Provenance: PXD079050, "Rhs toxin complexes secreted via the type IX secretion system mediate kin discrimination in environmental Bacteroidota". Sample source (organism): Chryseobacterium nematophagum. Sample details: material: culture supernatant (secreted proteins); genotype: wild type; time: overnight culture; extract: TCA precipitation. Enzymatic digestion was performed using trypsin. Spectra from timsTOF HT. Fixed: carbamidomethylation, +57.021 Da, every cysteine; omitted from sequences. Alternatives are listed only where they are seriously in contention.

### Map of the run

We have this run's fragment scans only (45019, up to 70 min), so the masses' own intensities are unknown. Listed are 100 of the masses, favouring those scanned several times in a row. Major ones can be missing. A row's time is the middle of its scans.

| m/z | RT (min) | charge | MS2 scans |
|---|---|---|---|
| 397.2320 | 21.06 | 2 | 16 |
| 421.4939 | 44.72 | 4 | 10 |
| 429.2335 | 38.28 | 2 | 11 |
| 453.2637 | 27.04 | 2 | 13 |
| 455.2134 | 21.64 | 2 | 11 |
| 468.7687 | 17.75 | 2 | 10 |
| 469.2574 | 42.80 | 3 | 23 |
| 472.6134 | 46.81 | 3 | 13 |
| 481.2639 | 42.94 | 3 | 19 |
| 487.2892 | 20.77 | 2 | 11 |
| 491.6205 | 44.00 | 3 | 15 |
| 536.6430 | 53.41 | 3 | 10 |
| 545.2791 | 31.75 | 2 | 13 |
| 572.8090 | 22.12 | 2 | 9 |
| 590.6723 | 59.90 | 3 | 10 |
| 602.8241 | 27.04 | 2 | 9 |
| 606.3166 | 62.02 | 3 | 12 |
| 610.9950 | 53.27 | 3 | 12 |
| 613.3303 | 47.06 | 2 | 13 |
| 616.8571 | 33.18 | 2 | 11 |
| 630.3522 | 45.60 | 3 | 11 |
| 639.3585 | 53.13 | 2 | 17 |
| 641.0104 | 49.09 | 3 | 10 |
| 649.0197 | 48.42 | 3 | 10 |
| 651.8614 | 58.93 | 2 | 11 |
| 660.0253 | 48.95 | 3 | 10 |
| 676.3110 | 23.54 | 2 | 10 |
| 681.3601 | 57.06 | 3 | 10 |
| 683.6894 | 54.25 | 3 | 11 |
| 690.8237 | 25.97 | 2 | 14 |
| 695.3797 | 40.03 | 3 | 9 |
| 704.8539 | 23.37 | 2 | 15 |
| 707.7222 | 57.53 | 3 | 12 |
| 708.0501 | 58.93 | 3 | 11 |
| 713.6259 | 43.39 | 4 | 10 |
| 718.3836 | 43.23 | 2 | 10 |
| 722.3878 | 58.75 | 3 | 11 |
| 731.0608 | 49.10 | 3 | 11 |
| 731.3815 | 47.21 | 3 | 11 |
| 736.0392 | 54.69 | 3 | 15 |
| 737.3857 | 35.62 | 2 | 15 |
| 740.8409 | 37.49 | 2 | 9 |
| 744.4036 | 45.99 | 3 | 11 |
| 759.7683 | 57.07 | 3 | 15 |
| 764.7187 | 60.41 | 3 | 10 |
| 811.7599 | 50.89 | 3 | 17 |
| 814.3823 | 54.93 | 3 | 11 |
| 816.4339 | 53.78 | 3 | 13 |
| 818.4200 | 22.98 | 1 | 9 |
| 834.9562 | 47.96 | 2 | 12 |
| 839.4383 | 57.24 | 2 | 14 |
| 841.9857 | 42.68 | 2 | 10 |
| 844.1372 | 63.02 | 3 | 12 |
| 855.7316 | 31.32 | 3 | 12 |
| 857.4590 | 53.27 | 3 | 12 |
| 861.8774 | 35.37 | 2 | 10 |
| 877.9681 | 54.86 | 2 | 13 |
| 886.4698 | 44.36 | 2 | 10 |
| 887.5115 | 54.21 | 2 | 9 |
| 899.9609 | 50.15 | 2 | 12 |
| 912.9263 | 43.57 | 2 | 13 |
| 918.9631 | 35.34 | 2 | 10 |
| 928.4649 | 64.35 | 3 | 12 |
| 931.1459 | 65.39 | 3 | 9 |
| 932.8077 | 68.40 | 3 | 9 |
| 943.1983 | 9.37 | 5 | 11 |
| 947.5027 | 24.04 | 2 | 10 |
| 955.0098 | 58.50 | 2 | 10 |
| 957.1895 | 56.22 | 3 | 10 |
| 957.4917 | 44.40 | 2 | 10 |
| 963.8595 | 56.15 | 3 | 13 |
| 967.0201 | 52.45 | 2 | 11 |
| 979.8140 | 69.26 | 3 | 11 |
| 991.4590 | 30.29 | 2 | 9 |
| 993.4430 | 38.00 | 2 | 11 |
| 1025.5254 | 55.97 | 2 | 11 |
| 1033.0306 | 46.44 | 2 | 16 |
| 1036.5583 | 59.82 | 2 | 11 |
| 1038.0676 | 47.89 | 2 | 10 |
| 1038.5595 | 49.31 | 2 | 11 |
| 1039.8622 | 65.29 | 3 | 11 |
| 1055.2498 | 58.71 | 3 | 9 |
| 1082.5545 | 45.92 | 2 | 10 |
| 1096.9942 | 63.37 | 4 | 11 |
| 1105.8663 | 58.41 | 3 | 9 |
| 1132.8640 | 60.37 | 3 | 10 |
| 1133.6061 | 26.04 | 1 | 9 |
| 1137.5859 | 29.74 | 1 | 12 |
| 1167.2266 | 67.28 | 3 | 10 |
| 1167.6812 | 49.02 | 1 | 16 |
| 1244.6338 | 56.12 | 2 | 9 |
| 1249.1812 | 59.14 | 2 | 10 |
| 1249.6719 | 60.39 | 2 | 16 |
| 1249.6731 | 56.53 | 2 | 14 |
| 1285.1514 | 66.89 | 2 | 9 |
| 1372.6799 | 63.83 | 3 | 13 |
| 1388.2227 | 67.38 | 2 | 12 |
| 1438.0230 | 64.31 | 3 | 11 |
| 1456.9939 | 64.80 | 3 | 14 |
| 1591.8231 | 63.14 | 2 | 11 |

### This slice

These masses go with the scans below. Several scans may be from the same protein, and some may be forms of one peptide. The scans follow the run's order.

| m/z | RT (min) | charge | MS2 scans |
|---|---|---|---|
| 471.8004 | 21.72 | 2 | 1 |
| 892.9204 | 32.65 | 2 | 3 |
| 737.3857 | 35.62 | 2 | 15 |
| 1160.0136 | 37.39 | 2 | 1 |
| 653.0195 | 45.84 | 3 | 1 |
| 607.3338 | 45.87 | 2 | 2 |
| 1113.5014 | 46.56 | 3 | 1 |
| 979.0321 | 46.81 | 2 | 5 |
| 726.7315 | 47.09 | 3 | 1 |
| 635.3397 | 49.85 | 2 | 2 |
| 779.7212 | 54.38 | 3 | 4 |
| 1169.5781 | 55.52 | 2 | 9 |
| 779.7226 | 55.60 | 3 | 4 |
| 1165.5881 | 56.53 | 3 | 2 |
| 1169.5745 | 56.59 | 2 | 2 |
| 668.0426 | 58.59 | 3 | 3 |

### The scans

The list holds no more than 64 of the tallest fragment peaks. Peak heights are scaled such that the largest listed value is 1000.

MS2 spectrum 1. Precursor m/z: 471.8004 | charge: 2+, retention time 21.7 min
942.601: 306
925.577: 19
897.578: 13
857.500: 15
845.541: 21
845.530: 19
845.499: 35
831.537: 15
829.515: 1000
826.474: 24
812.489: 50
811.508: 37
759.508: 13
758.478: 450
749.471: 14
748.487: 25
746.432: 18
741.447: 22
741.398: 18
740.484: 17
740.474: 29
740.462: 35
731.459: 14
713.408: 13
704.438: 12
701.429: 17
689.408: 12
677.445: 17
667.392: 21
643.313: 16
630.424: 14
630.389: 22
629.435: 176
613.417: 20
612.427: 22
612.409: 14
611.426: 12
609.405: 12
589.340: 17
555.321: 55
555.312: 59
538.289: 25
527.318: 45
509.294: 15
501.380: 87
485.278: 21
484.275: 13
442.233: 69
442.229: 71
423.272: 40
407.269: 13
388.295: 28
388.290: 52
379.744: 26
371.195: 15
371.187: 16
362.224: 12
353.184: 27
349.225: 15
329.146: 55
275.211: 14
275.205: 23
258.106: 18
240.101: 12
Matches:
  IAEQIIKK 99%
From: N-acetylmuramoyl-L-alanine amidase (D1632_06280, A0A3M7LB26)
Assigned peaks: 275.205 [y2], 388.290 [y3], 501.380 [y4], 629.435 [y5], 758.478 [y6], 379.744 [y6 2+], 829.515 [y7], 442.229 [b4], 555.312 [b5], 612.409 [y5-NH3], 740.462 [y6-H2O], 741.447 [y6-NH3], 811.508 [y7-H2O], 812.489 [y7-NH3], 538.289 [b5-NH3], 527.318 [a5], 942.601 [p], 329.146 [internal AEQ], 353.184 [internal EQI-H2O], 371.195 [internal EQI], 484.275 [internal EQII]

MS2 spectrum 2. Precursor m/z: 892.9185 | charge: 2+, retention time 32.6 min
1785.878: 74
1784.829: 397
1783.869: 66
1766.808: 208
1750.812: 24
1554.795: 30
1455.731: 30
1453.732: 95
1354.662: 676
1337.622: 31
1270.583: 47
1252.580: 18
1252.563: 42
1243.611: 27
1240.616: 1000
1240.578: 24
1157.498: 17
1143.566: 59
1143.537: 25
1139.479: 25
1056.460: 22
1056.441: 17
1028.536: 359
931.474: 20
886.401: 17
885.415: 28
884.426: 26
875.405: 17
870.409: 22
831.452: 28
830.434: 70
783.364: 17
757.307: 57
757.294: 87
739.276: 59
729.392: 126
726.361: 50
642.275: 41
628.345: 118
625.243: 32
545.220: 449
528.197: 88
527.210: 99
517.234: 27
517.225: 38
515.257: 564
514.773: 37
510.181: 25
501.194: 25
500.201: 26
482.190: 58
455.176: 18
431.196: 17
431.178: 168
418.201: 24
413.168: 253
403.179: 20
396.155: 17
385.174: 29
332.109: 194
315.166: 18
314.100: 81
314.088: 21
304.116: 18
Matches:
  DDTVNPDPTTTLPDGAR 99%
From: a variant or close relative of T9SS C-terminal target domain-containing protein (D1631_13130, A0A3M7THP5)
Assigned peaks: 418.201 [y4], 515.257 [y5], 628.345 [y6], 729.392 [y7], 830.434 [y8], 931.474 [y9], 1028.536 [y10], 514.773 [y10 2+], 1143.566 [y11], 1240.616 [y12], 1354.662 [y13], 1453.732 [y14], 1554.795 [y15], 332.109 [b3], 431.178 [b4], 545.220 [b5], 642.275 [b6], 757.294 [b7], 1056.441 [b10], 1157.498 [b11], 1270.583 [b12], 1337.622 [y13-NH3], 314.100 [b3-H2O], 413.168 [b4-H2O], 527.210 [b5-H2O], 528.197 [b5-NH3], 625.243 [b6-NH3], 1139.479 [b11-H2O], 1252.563 [b12-H2O], 304.116 [a3], 517.225 [a5], 1784.829 [p], 315.166 [internal TVN]

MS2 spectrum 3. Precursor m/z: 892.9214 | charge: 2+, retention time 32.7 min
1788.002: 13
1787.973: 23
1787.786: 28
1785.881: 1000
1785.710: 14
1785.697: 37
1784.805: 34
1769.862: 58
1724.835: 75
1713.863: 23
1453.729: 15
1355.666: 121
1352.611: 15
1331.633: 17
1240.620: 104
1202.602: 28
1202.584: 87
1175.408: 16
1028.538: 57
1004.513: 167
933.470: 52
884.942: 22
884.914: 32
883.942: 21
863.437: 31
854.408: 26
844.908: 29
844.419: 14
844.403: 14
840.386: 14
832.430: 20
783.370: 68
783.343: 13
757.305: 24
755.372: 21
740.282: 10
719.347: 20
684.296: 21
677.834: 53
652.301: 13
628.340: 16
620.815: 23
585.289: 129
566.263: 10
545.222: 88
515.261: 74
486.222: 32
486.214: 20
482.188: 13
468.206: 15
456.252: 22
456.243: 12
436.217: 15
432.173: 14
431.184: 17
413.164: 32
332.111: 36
Same precursor as scan 2 and at about the same time. Shared peaks include scan 2's b4, b5, b7, y5, y6, y10, y12 and y14.
Matches:
  DDTVNPDPTTTLPDGAR 90%
From: a variant or close relative of T9SS C-terminal target domain-containing protein (D1631_13130, A0A3M7THP5)
Assigned peaks: 515.261 [y5], 628.340 [y6], 1028.538 [y10], 1240.620 [y12], 620.815 [y12 2+], 677.834 [y13 2+], 1453.729 [y14], 332.111 [b3], 431.184 [b4], 545.222 [b5], 757.305 [b7], 413.164 [b4-H2O], 740.282 [b7-NH3]

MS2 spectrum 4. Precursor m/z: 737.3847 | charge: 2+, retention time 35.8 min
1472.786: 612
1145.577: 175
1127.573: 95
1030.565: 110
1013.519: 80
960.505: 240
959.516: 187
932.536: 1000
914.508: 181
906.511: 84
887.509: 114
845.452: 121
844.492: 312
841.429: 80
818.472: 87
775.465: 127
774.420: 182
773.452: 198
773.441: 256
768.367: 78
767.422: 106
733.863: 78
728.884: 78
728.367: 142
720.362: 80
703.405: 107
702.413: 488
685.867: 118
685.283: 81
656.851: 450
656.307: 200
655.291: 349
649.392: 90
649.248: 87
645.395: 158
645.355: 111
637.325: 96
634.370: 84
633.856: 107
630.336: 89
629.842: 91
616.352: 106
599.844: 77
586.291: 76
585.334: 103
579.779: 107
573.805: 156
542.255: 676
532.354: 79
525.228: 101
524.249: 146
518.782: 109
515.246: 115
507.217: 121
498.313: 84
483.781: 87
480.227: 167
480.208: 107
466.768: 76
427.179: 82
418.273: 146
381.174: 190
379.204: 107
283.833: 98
Matches:
  SEINADAAGNITGLK 99%
From: T9SS C-terminal target domain-containing protein (D1631_13130, A0A3M7THP5)
Assigned peaks: 418.273 [y4], 645.395 [y6], 702.413 [y7], 773.452 [y8], 844.492 [y9], 959.516 [y10], 1030.565 [y11], 515.246 [b5], 1013.519 [y11-NH3], 1127.573 [y12-NH3], 427.179 [b4-NH3], 728.367 [p-H2O 2+]

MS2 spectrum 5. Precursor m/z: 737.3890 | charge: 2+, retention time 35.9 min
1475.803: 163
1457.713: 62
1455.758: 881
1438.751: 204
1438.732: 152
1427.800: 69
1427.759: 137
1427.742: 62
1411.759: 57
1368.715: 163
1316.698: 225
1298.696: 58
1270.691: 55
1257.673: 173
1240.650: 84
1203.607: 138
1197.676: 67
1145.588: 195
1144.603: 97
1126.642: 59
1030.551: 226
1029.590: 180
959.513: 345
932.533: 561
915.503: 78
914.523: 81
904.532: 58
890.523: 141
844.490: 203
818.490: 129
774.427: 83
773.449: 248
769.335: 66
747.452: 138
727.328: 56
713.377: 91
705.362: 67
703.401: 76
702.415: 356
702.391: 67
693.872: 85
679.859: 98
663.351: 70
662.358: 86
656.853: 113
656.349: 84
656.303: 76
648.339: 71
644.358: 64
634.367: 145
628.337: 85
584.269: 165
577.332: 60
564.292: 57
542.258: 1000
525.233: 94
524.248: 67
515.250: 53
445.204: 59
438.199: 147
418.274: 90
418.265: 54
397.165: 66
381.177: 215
Same precursor as scan 4 and at about the same time. Shared peaks include scan 4's b5, y4, y7, y8, y9, y10 and y11.
Matches:
  SEINADAAGNITGLK 99%
From: T9SS C-terminal target domain-containing protein (D1631_13130, A0A3M7THP5)
Assigned peaks: 418.265 [y4], 702.415 [y7], 773.449 [y8], 844.490 [y9], 959.513 [y10], 1030.551 [y11], 1144.603 [y12], 1257.673 [y13], 693.872 [y14 2+], 515.250 [b5], 564.292 [y12-NH3 2+], 1240.650 [y13-NH3], 1368.715 [y14-H2O]

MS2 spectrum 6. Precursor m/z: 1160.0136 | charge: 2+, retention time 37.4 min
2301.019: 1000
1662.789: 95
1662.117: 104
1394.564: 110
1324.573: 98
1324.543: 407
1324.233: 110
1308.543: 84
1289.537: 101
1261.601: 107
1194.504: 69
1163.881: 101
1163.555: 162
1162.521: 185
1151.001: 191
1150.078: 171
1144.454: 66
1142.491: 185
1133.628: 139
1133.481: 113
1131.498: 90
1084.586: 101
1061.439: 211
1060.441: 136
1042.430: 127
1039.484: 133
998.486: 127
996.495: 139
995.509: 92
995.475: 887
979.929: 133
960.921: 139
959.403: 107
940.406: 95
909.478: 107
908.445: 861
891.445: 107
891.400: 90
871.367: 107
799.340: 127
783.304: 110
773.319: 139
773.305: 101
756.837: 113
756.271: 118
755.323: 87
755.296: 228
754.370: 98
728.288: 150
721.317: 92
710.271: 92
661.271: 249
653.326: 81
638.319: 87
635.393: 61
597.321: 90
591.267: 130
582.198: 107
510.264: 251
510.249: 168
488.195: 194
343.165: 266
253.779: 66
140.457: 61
Matches:
  ENVGSGNN(deam)WTTYSPGTGSFNTK 45%
  EN(deam)VGSGNNWTTYSPGTGSFNTK 20%
  ENVGSGN(deam)NWTTYSPGTGSFNTK 15%
From: a variant or close relative of T9SS C-terminal target domain-containing protein (D1631_13130, A0A3M7THP5)
Assigned peaks, taking the likeliest candidate: 653.326 [y6], 754.370 [y7], 908.445 [y9], 995.475 [y10], 343.165 [b3], 773.305 [b8], 1060.441 [b10], 1324.543 [b12], 979.929 [y19-H2O 2+], 755.296 [b8-H2O], 756.271 [b8-NH3], 1042.430 [b10-H2O], 1144.454 [b11-NH3], 1394.564 [b13-NH3], 1151.001 [p-H2O 2+]

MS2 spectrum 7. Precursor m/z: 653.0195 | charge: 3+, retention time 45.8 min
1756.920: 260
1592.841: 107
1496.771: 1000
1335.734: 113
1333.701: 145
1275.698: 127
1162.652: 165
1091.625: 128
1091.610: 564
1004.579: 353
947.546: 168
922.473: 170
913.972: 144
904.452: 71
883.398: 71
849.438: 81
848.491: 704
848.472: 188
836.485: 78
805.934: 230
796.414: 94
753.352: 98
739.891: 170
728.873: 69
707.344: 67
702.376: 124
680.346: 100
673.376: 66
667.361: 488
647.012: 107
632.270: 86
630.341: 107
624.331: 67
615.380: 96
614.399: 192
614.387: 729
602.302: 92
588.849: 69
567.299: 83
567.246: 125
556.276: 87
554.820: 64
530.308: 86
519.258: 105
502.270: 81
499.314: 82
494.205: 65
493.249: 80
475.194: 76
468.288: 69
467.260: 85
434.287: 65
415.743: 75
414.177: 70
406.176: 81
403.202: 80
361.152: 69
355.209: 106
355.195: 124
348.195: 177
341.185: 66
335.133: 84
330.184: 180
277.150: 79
Matches:
  LSFIYGNASGVSFPEKLK 99%
From: T9SS C-terminal target domain-containing protein (D1631_13130, A0A3M7THP5)
Assigned peaks: 614.387 [y5], 848.491 [y7], 947.546 [y8], 1004.579 [y9], 1091.610 [y10], 1162.652 [y11], 1333.701 [y13], 667.361 [y13 2+], 1496.771 [y14], 1756.920 [y16], 922.473 [y17 2+], 348.195 [b3], 624.331 [b5], 849.438 [b16 2+], 499.314 [y4-H2O], 415.743 [y7-H2O 2+], 630.341 [y12-NH3 2+], 739.891 [y14-H2O 2+], 1592.841 [y15-NH3], 796.414 [y15-H2O 2+], 913.972 [y17-NH3 2+], 330.184 [b3-H2O], 647.012 [p-H2O 3+], 335.133 [internal YGN], 355.195 [internal PEK], 406.176 [internal YGNA], 502.270 [internal FPEK]

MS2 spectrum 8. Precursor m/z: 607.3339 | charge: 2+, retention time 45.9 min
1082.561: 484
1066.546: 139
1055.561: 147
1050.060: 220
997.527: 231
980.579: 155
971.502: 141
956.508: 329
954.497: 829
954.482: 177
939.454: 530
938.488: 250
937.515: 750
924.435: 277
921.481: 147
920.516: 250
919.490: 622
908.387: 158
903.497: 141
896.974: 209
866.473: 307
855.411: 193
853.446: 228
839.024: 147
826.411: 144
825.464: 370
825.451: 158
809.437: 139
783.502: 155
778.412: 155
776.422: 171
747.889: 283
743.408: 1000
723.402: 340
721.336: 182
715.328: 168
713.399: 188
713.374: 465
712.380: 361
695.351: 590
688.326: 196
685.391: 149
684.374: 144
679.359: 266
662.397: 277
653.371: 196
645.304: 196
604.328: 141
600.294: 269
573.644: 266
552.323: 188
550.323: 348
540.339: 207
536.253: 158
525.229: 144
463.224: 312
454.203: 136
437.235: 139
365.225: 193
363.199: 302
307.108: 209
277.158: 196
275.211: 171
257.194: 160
Matches:
  YLANHLLEQI 99%
From: DUF695 domain-containing protein (D1632_15400, A0A3M7LAE1)
Assigned peaks: 866.473 [y7], 937.515 [y8], 277.158 [b2], 712.380 [b6], 825.464 [b7], 954.497 [b8], 1082.561 [b9], 919.490 [y8-H2O], 695.351 [b6-NH3]

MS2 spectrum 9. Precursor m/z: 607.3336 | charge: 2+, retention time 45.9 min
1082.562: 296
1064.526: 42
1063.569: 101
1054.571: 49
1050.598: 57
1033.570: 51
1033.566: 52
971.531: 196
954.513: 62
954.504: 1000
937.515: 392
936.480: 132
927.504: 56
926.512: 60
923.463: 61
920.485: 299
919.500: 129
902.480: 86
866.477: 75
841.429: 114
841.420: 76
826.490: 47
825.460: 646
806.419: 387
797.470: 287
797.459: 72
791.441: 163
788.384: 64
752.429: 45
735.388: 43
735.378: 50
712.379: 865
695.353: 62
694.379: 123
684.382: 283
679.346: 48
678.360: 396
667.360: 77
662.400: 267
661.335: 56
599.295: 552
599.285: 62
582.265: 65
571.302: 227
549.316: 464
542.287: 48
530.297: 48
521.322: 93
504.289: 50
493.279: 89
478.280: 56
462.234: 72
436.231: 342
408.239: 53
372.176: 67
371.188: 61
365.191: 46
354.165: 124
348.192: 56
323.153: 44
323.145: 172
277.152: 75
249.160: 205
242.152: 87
Same precursor as scan 8 and at about the same time. The peaks in common include scan 8's b2, b6, b7, b8, b9, y7 and y8.
Matches:
  YLANHLLEQI 99%
From: DUF695 domain-containing protein (D1632_15400, A0A3M7LAE1)
Assigned peaks: 752.429 [y6], 866.477 [y7], 937.515 [y8], 1050.598 [y9], 277.152 [b2], 348.192 [b3], 462.234 [b4], 599.295 [b5], 712.379 [b6], 825.460 [b7], 954.504 [b8], 1082.562 [b9], 371.188 [y3-H2O], 372.176 [y3-NH3], 919.500 [y8-H2O], 920.485 [y8-NH3], 1033.566 [y9-NH3], 582.265 [b5-NH3], 695.353 [b6-NH3], 249.160 [a2], 571.302 [a5], 684.382 [a6], 797.470 [a7], 926.512 [a8], 1054.571 [a9], 323.145 [internal ANH], 365.191 [internal NHL], 436.231 [internal LANH], 478.280 [internal NHLL], 493.279 [internal HLLE]

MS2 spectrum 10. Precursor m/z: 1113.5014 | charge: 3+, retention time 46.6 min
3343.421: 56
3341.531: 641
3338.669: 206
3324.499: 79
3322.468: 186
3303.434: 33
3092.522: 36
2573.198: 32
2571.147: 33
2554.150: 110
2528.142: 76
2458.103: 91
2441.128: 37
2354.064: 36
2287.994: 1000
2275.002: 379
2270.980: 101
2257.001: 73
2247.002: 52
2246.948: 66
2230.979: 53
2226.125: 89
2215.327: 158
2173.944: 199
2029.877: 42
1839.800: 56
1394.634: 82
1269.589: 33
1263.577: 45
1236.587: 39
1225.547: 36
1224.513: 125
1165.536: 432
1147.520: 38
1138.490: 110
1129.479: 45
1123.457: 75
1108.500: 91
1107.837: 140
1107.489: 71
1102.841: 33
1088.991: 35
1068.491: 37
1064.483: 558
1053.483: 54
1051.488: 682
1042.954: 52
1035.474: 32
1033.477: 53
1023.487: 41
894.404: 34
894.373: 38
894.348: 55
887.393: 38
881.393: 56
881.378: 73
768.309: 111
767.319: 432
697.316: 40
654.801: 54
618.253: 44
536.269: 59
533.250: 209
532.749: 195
Matches:
  SFTTVCGGAGIPYNQDFESAATPSIPM(ox)CTSR 90%
From: a variant or close relative of T9SS C-terminal target domain-containing protein (D1631_13130, A0A3M7THP5)
Assigned peaks: 767.319 [y6], 1064.483 [y9], 532.749 [y9 2+], 1165.536 [y10], 1236.587 [y11], 1394.634 [y13], 2287.994 [y20], 2458.103 [y22], 536.269 [b5], 881.378 [b9], 1051.488 [b11], 2173.944 [b21], 2275.002 [b22], 1147.520 [y10-H2O], 2270.980 [y20-NH3], 1033.477 [b11-H2O], 2257.001 [b22-H2O], 2354.064 [b23-H2O], 2554.150 [b25-H2O], 1023.487 [a11], 2247.002 [a22], 1107.489 [p-H2O 3+], 1107.837 [p-NH3 3+], 618.253 [internal PYNQD], 533.250 [y9 2+ 13C]

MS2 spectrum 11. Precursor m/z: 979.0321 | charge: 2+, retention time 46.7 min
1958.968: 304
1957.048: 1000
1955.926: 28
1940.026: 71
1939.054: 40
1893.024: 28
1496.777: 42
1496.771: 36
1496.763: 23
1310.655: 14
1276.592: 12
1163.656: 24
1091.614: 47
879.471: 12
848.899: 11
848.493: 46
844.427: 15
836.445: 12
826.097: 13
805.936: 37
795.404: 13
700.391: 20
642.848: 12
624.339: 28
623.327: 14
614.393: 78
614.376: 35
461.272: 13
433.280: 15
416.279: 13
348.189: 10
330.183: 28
The same neutral mass as scan 7, at another charge. Shared peaks include scan 7's b3, b5, y5, y7, y10 and y14.
Matches:
  LSFIYGNASGVSFPEKLK 90%
From: T9SS C-terminal target domain-containing protein (D1631_13130, A0A3M7THP5)
Assigned peaks: 614.393 [y5], 848.493 [y7], 1091.614 [y10], 1496.777 [y14], 348.189 [b3], 461.272 [b4], 624.339 [b5], 795.404 [b7], 330.183 [b3-H2O], 433.280 [a4], 1957.048 [p]

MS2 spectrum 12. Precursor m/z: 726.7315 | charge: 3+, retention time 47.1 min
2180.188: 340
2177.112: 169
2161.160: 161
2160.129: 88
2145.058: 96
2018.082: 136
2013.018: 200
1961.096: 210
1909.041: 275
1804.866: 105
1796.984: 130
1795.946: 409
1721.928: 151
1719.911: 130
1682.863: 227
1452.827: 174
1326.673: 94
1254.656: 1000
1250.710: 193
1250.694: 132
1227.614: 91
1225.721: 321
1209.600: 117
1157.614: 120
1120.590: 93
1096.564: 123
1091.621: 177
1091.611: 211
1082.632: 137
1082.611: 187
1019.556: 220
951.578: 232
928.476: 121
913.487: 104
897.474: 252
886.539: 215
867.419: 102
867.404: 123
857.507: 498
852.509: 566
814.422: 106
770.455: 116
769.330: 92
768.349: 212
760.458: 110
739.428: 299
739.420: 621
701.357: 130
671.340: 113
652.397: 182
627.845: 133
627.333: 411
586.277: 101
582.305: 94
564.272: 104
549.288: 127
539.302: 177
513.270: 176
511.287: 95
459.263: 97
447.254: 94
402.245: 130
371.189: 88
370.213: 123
Matches:
  TDKINELNPAMVISLHINR 99%
From: N-acetylmuramoyl-L-alanine amidase (D1632_06280, A0A3M7LB26)
Assigned peaks: 402.245 [y3], 539.302 [y4], 652.397 [y5], 739.420 [y6], 370.213 [y6 2+], 852.509 [y7], 951.578 [y8], 1082.611 [y9], 1250.710 [y11], 701.357 [b6], 814.422 [b7], 928.476 [b8], 513.270 [b9 2+], 1096.564 [b10], 1227.614 [b11], 1326.673 [b12], 1209.600 [b11-H2O]

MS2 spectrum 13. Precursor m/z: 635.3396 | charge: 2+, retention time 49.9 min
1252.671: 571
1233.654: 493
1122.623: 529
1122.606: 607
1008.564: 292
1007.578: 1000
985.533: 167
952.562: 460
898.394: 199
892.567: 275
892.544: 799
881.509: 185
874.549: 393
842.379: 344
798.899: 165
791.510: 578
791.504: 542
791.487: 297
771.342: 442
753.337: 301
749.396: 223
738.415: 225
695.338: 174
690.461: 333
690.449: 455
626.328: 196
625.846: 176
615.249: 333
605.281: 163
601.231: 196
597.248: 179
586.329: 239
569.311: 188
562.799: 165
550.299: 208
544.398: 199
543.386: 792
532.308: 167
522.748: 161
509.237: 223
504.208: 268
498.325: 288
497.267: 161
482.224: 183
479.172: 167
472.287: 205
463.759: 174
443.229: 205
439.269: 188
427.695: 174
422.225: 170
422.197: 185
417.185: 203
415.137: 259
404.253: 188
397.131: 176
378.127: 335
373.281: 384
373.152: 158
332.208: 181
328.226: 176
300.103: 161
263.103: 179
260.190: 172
Matches:
  FDDTTFGIIIK 99%
From: DUF695 domain-containing protein (D1632_15400, A0A3M7LAE1)
Assigned peaks: 373.281 [y3], 543.386 [y5], 690.449 [y6], 791.504 [y7], 892.544 [y8], 1007.578 [y9], 1122.606 [y10], 263.103 [b2], 378.127 [b3], 479.172 [b4], 874.549 [y8-H2O], 626.328 [p-H2O 2+]

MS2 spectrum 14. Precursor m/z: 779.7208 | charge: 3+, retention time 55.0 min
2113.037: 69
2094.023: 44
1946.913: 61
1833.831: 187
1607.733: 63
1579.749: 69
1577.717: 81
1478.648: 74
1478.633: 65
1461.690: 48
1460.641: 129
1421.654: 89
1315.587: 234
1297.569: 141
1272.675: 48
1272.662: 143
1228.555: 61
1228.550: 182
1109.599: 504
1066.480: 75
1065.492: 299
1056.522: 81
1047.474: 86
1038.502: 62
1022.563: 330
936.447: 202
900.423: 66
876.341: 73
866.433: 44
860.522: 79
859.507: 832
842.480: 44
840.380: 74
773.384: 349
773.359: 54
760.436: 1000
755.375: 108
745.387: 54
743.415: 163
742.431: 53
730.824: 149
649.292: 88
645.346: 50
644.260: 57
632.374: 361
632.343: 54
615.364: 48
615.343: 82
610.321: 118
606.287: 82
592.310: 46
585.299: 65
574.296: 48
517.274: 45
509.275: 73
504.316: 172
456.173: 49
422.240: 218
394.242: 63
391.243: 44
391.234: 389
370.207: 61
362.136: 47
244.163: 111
Matches:
  GPAPVSTYYEYSYVQQIFPK 99%
From: T9SS C-terminal target domain-containing protein (D1631_13130, A0A3M7THP5)
Assigned peaks: 244.163 [y2], 391.234 [y3], 504.316 [y4], 632.374 [y5], 760.436 [y6], 859.507 [y7], 1022.563 [y8], 1109.599 [y9], 1272.662 [y10], 1056.522 [y17 2+], 422.240 [b5], 509.275 [b6], 610.321 [b7], 773.384 [b8], 936.447 [b9], 1065.492 [b10], 1228.550 [b11], 1315.587 [b12], 1478.648 [b13], 1577.717 [b14], 1833.831 [b16], 1946.913 [b17], 615.343 [y5-NH3], 743.415 [y6-NH3], 842.480 [y7-NH3], 592.310 [b7-H2O], 755.375 [b8-H2O], 1047.474 [b10-H2O], 1297.569 [b12-H2O], 1460.641 [b13-H2O], 745.387 [a8], 370.207 [internal QQI], 456.173 [internal YYE], 517.274 [internal QQIF]

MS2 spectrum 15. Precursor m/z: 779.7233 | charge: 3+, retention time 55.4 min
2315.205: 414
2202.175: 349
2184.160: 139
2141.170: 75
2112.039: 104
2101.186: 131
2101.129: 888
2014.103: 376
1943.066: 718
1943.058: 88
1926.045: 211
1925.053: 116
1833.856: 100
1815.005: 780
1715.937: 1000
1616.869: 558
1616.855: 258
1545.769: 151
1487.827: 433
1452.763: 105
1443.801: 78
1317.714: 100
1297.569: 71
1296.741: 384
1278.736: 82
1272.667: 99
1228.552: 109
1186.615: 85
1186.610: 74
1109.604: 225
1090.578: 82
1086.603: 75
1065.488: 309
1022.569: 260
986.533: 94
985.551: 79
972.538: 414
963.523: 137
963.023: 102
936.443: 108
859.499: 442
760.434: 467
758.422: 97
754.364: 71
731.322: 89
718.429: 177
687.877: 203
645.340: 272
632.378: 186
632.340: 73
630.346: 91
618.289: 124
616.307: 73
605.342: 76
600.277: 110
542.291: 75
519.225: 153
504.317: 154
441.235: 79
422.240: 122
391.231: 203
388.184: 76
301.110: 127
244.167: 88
Same precursor as scan 14 and at about the same time. Recurring here: scan 14's y3, y4, y5, y6, y7, y8, y9 and y10.
Matches:
  GPAPVSTYYEYSYVQQIFPK 99%
From: T9SS C-terminal target domain-containing protein (D1631_13130, A0A3M7THP5)
Assigned peaks: 244.167 [y2], 391.231 [y3], 504.317 [y4], 632.378 [y5], 760.434 [y6], 859.499 [y7], 1022.569 [y8], 1109.604 [y9], 1272.667 [y10], 2112.039 [y17], 422.240 [b5], 936.443 [b9], 1065.488 [b10], 1228.552 [b11], 1833.856 [b16], 1297.569 [b12-H2O]
Probable co-eluting peptide: MTSAQVVELGLNDEKIMSLVR, 3+, precursor 778.41. Ions: 519.225 [b5], 605.342 [y5], 618.289 [b6], 718.429 [y6], 1317.714 [y11], 1487.827 [y13], 1616.869 [y14], 1715.937 [y15], 1815.005 [y16], 1943.066 [y17], 2014.103 [y18], 2101.129 [y19], 2202.175 [y20]

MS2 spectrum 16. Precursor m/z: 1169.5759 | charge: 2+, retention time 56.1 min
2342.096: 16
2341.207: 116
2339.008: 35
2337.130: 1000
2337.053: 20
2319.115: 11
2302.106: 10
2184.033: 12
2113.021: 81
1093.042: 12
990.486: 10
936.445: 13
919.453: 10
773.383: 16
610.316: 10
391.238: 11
Matches:
  GPAPVSTYYEYSYVQQ(deam)IFPK 40%
  GPAPVSTYYEYSYVQ(deam)QIFPK 40%
  GPAPVSTYYEYSYVQQIFPK as its M+1 isotope 5%
From: T9SS C-terminal target domain-containing protein (D1631_13130, A0A3M7THP5)
Assigned peaks, taking the likeliest candidate: 391.238 [y3], 2113.021 [y17], 2184.033 [y18], 610.316 [b7], 773.383 [b8], 936.445 [b9]

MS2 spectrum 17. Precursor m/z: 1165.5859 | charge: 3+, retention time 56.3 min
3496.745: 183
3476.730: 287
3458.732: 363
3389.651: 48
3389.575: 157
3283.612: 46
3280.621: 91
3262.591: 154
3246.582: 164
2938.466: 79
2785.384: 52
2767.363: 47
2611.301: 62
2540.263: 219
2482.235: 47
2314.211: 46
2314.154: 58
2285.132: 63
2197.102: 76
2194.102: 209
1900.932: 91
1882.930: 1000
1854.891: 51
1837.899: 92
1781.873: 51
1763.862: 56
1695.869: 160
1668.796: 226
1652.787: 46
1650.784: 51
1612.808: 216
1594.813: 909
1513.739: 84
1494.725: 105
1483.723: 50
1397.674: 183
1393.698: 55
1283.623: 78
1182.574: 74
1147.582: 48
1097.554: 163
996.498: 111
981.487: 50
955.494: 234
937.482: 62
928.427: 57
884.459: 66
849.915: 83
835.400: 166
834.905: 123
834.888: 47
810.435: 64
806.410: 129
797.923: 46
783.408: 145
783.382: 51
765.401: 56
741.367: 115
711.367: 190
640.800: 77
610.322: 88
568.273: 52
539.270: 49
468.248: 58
Matches:
  TIPCPTITAPSASASGVSTTPTITWDAVTAATGYK 90%
From: a variant or close relative of T9SS C-terminal target domain-containing protein (D1631_13130, A0A3M7THP5)
Assigned peaks: 468.248 [y4], 610.322 [y6], 711.367 [y7], 810.435 [y8], 996.498 [y10], 1182.574 [y11], 1283.623 [y12], 1594.813 [y15], 797.923 [y15 2+], 1695.869 [y16], 2285.132 [y23], 2540.263 [y26], 2611.301 [y27], 3280.621 [y33], 783.408 [b7], 884.459 [b8], 955.494 [b9], 1900.932 [b20], 3262.591 [y33-H2O], 765.401 [b7-H2O], 937.482 [b9-H2O], 1494.725 [b16-H2O], 1781.873 [b19-H2O], 1882.930 [b20-H2O], 2194.102 [b23-H2O], 2938.466 [b30-H2O]

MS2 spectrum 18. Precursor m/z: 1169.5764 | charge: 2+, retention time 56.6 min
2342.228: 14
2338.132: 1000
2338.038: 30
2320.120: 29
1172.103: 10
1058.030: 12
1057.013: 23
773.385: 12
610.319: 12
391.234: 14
Matches:
  GPAPVSTYYEYSYVQQIFPK as its M+1 isotope 20%
  GPAPVSTYYEYSYVQQ(deam)IFPK 20%
  GPAPVSTYYEYSYVQ(deam)QIFPK 20%
From: T9SS C-terminal target domain-containing protein (D1631_13130, A0A3M7THP5), if the peptide is right
Assigned peaks, taking the likeliest candidate: 391.234 [y3], 610.319 [b7], 773.385 [b8]

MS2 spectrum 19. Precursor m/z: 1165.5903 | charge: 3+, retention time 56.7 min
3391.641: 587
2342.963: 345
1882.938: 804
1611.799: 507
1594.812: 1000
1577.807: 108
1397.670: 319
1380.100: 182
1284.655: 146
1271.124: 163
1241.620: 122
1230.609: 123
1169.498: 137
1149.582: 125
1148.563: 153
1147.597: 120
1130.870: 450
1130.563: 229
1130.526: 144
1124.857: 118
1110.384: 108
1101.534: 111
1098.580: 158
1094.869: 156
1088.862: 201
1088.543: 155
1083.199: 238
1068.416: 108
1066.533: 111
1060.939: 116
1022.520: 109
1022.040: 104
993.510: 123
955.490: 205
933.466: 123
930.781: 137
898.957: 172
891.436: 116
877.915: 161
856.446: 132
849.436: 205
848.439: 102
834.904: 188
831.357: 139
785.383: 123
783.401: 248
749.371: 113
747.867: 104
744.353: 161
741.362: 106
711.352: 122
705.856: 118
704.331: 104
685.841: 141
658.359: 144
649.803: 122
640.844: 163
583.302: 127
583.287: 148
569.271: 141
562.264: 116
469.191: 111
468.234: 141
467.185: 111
The same precursor as scan 17 and at about the same time. The peaks in common include that scan's b7, b9 and y15.
Matches:
  TIPCPTITAPSASASGVSTTPTITWDAVTAATGYK 60%
From: a variant or close relative of T9SS C-terminal target domain-containing protein (D1631_13130, A0A3M7THP5), if the peptide is right
Assigned peaks: 749.371 [y14 2+], 1594.812 [y15], 848.439 [y16 2+], 898.957 [y17 2+], 569.271 [b5], 783.401 [b7], 955.490 [b9], 1611.799 [b17], 583.287 [y11-NH3 2+], 1577.807 [y15-NH3], 933.466 [y18-H2O 2+], 1882.938 [b20-H2O]

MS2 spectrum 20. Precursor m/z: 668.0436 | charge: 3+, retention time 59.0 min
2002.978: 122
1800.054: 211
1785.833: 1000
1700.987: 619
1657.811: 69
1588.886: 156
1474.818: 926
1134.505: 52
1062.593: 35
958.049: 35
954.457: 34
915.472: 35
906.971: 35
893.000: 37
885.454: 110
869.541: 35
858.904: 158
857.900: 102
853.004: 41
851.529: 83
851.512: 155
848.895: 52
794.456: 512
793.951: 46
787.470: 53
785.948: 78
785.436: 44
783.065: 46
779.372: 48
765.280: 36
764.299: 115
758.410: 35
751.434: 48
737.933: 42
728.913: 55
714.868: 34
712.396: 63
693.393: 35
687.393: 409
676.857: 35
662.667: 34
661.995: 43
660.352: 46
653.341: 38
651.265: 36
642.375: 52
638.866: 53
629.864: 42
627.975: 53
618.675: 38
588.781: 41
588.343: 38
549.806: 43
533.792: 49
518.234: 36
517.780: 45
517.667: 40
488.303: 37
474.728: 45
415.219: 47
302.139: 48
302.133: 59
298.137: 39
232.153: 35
Matches:
  MGLLLAGLPYKIGGETVNR 60%
From: Beta-ketoadipyl-CoA thiolase (pcaF, A0A3M7TBN2), if the peptide is right
Assigned peaks: 1474.818 [y14], 794.456 [y15 2+], 1700.987 [y16], 693.393 [y13-H2O 2+], 728.913 [y14-H2O 2+], 785.436 [y15-H2O 2+], 785.948 [y15-NH3 2+]
Probable co-eluting peptide: TIAGTATLHAWIDMDGNGR, 3+, precursor 667.32. Ions: 518.234 [y5], 764.299 [y7], 1134.505 [y10], 1785.833 [y17]

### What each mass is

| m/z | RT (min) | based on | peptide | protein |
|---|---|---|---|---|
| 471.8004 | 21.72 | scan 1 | IAEQIIKK | N-acetylmuramoyl-L-alanine amidase (A0A3M7LB26) |
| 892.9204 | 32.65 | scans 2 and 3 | DDTVNPDPTTTLPDGAR | a variant or close relative of T9SS C-terminal target domain-containing protein (A0A3M7THP5) |
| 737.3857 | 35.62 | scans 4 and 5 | SEINADAAGNITGLK | T9SS C-terminal target domain-containing protein (A0A3M7THP5) |
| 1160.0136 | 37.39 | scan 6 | ENVGSGNN(deam)WTTYSPGTGSFNTK (site uncertain) | a variant or close relative of T9SS C-terminal target domain-containing protein (A0A3M7THP5) |
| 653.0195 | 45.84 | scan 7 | LSFIYGNASGVSFPEKLK | T9SS C-terminal target domain-containing protein (A0A3M7THP5) |
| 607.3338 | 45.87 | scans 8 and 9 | YLANHLLEQI | DUF695 domain-containing protein (A0A3M7LAE1) |
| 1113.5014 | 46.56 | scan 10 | SFTTVCGGAGIPYNQDFESAATPSIPM(ox)CTSR | a variant or close relative of T9SS C-terminal target domain-containing protein (A0A3M7THP5) |
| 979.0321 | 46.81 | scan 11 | LSFIYGNASGVSFPEKLK | T9SS C-terminal target domain-containing protein (A0A3M7THP5) |
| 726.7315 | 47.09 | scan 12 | TDKINELNPAMVISLHINR | N-acetylmuramoyl-L-alanine amidase (A0A3M7LB26) |
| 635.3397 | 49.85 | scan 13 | FDDTTFGIIIK | DUF695 domain-containing protein (A0A3M7LAE1) |
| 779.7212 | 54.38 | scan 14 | GPAPVSTYYEYSYVQQIFPK | T9SS C-terminal target domain-containing protein (A0A3M7THP5) |
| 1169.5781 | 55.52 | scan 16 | GPAPVSTYYEYSYVQQ(deam)IFPK (modification uncertain) | T9SS C-terminal target domain-containing protein (A0A3M7THP5) |
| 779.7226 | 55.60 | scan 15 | GPAPVSTYYEYSYVQQIFPK | T9SS C-terminal target domain-containing protein (A0A3M7THP5) |
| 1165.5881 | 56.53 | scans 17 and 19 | TIPCPTITAPSASASGVSTTPTITWDAVTAATGYK | a variant or close relative of T9SS C-terminal target domain-containing protein (A0A3M7THP5) |
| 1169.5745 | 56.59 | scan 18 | GPAPVSTYYEYSYVQQIFPK as its M+1 isotope (only a guess) | T9SS C-terminal target domain-containing protein (A0A3M7THP5), if the peptide is right |
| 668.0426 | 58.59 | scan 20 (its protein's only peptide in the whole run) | MGLLLAGLPYKIGGETVNR (uncertain) | pcaF, if the peptide is right (rests on one peptide) |

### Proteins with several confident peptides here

- Scans 1 and 12: 2 peptides of N-acetylmuramoyl-L-alanine amidase (D1632_06280, A0A3M7LB26). These scans cover residues 86-104 and 128-135 of its 193 residues.
- Scans 2, 3, 4, 5, 6, 7, 10, 11, 14, 15, 16 and 17: 7 peptides of T9SS C-terminal target domain-containing protein (D1631_13130, A0A3M7THP5) or of its close relatives. Scans 18 and 19 may belong here too.
- Scans 8, 9 and 13: 2 peptides of DUF695 domain-containing protein (D1632_15400, A0A3M7LAE1). These scans cover residues 123-133 and 188-197 of its 197 residues.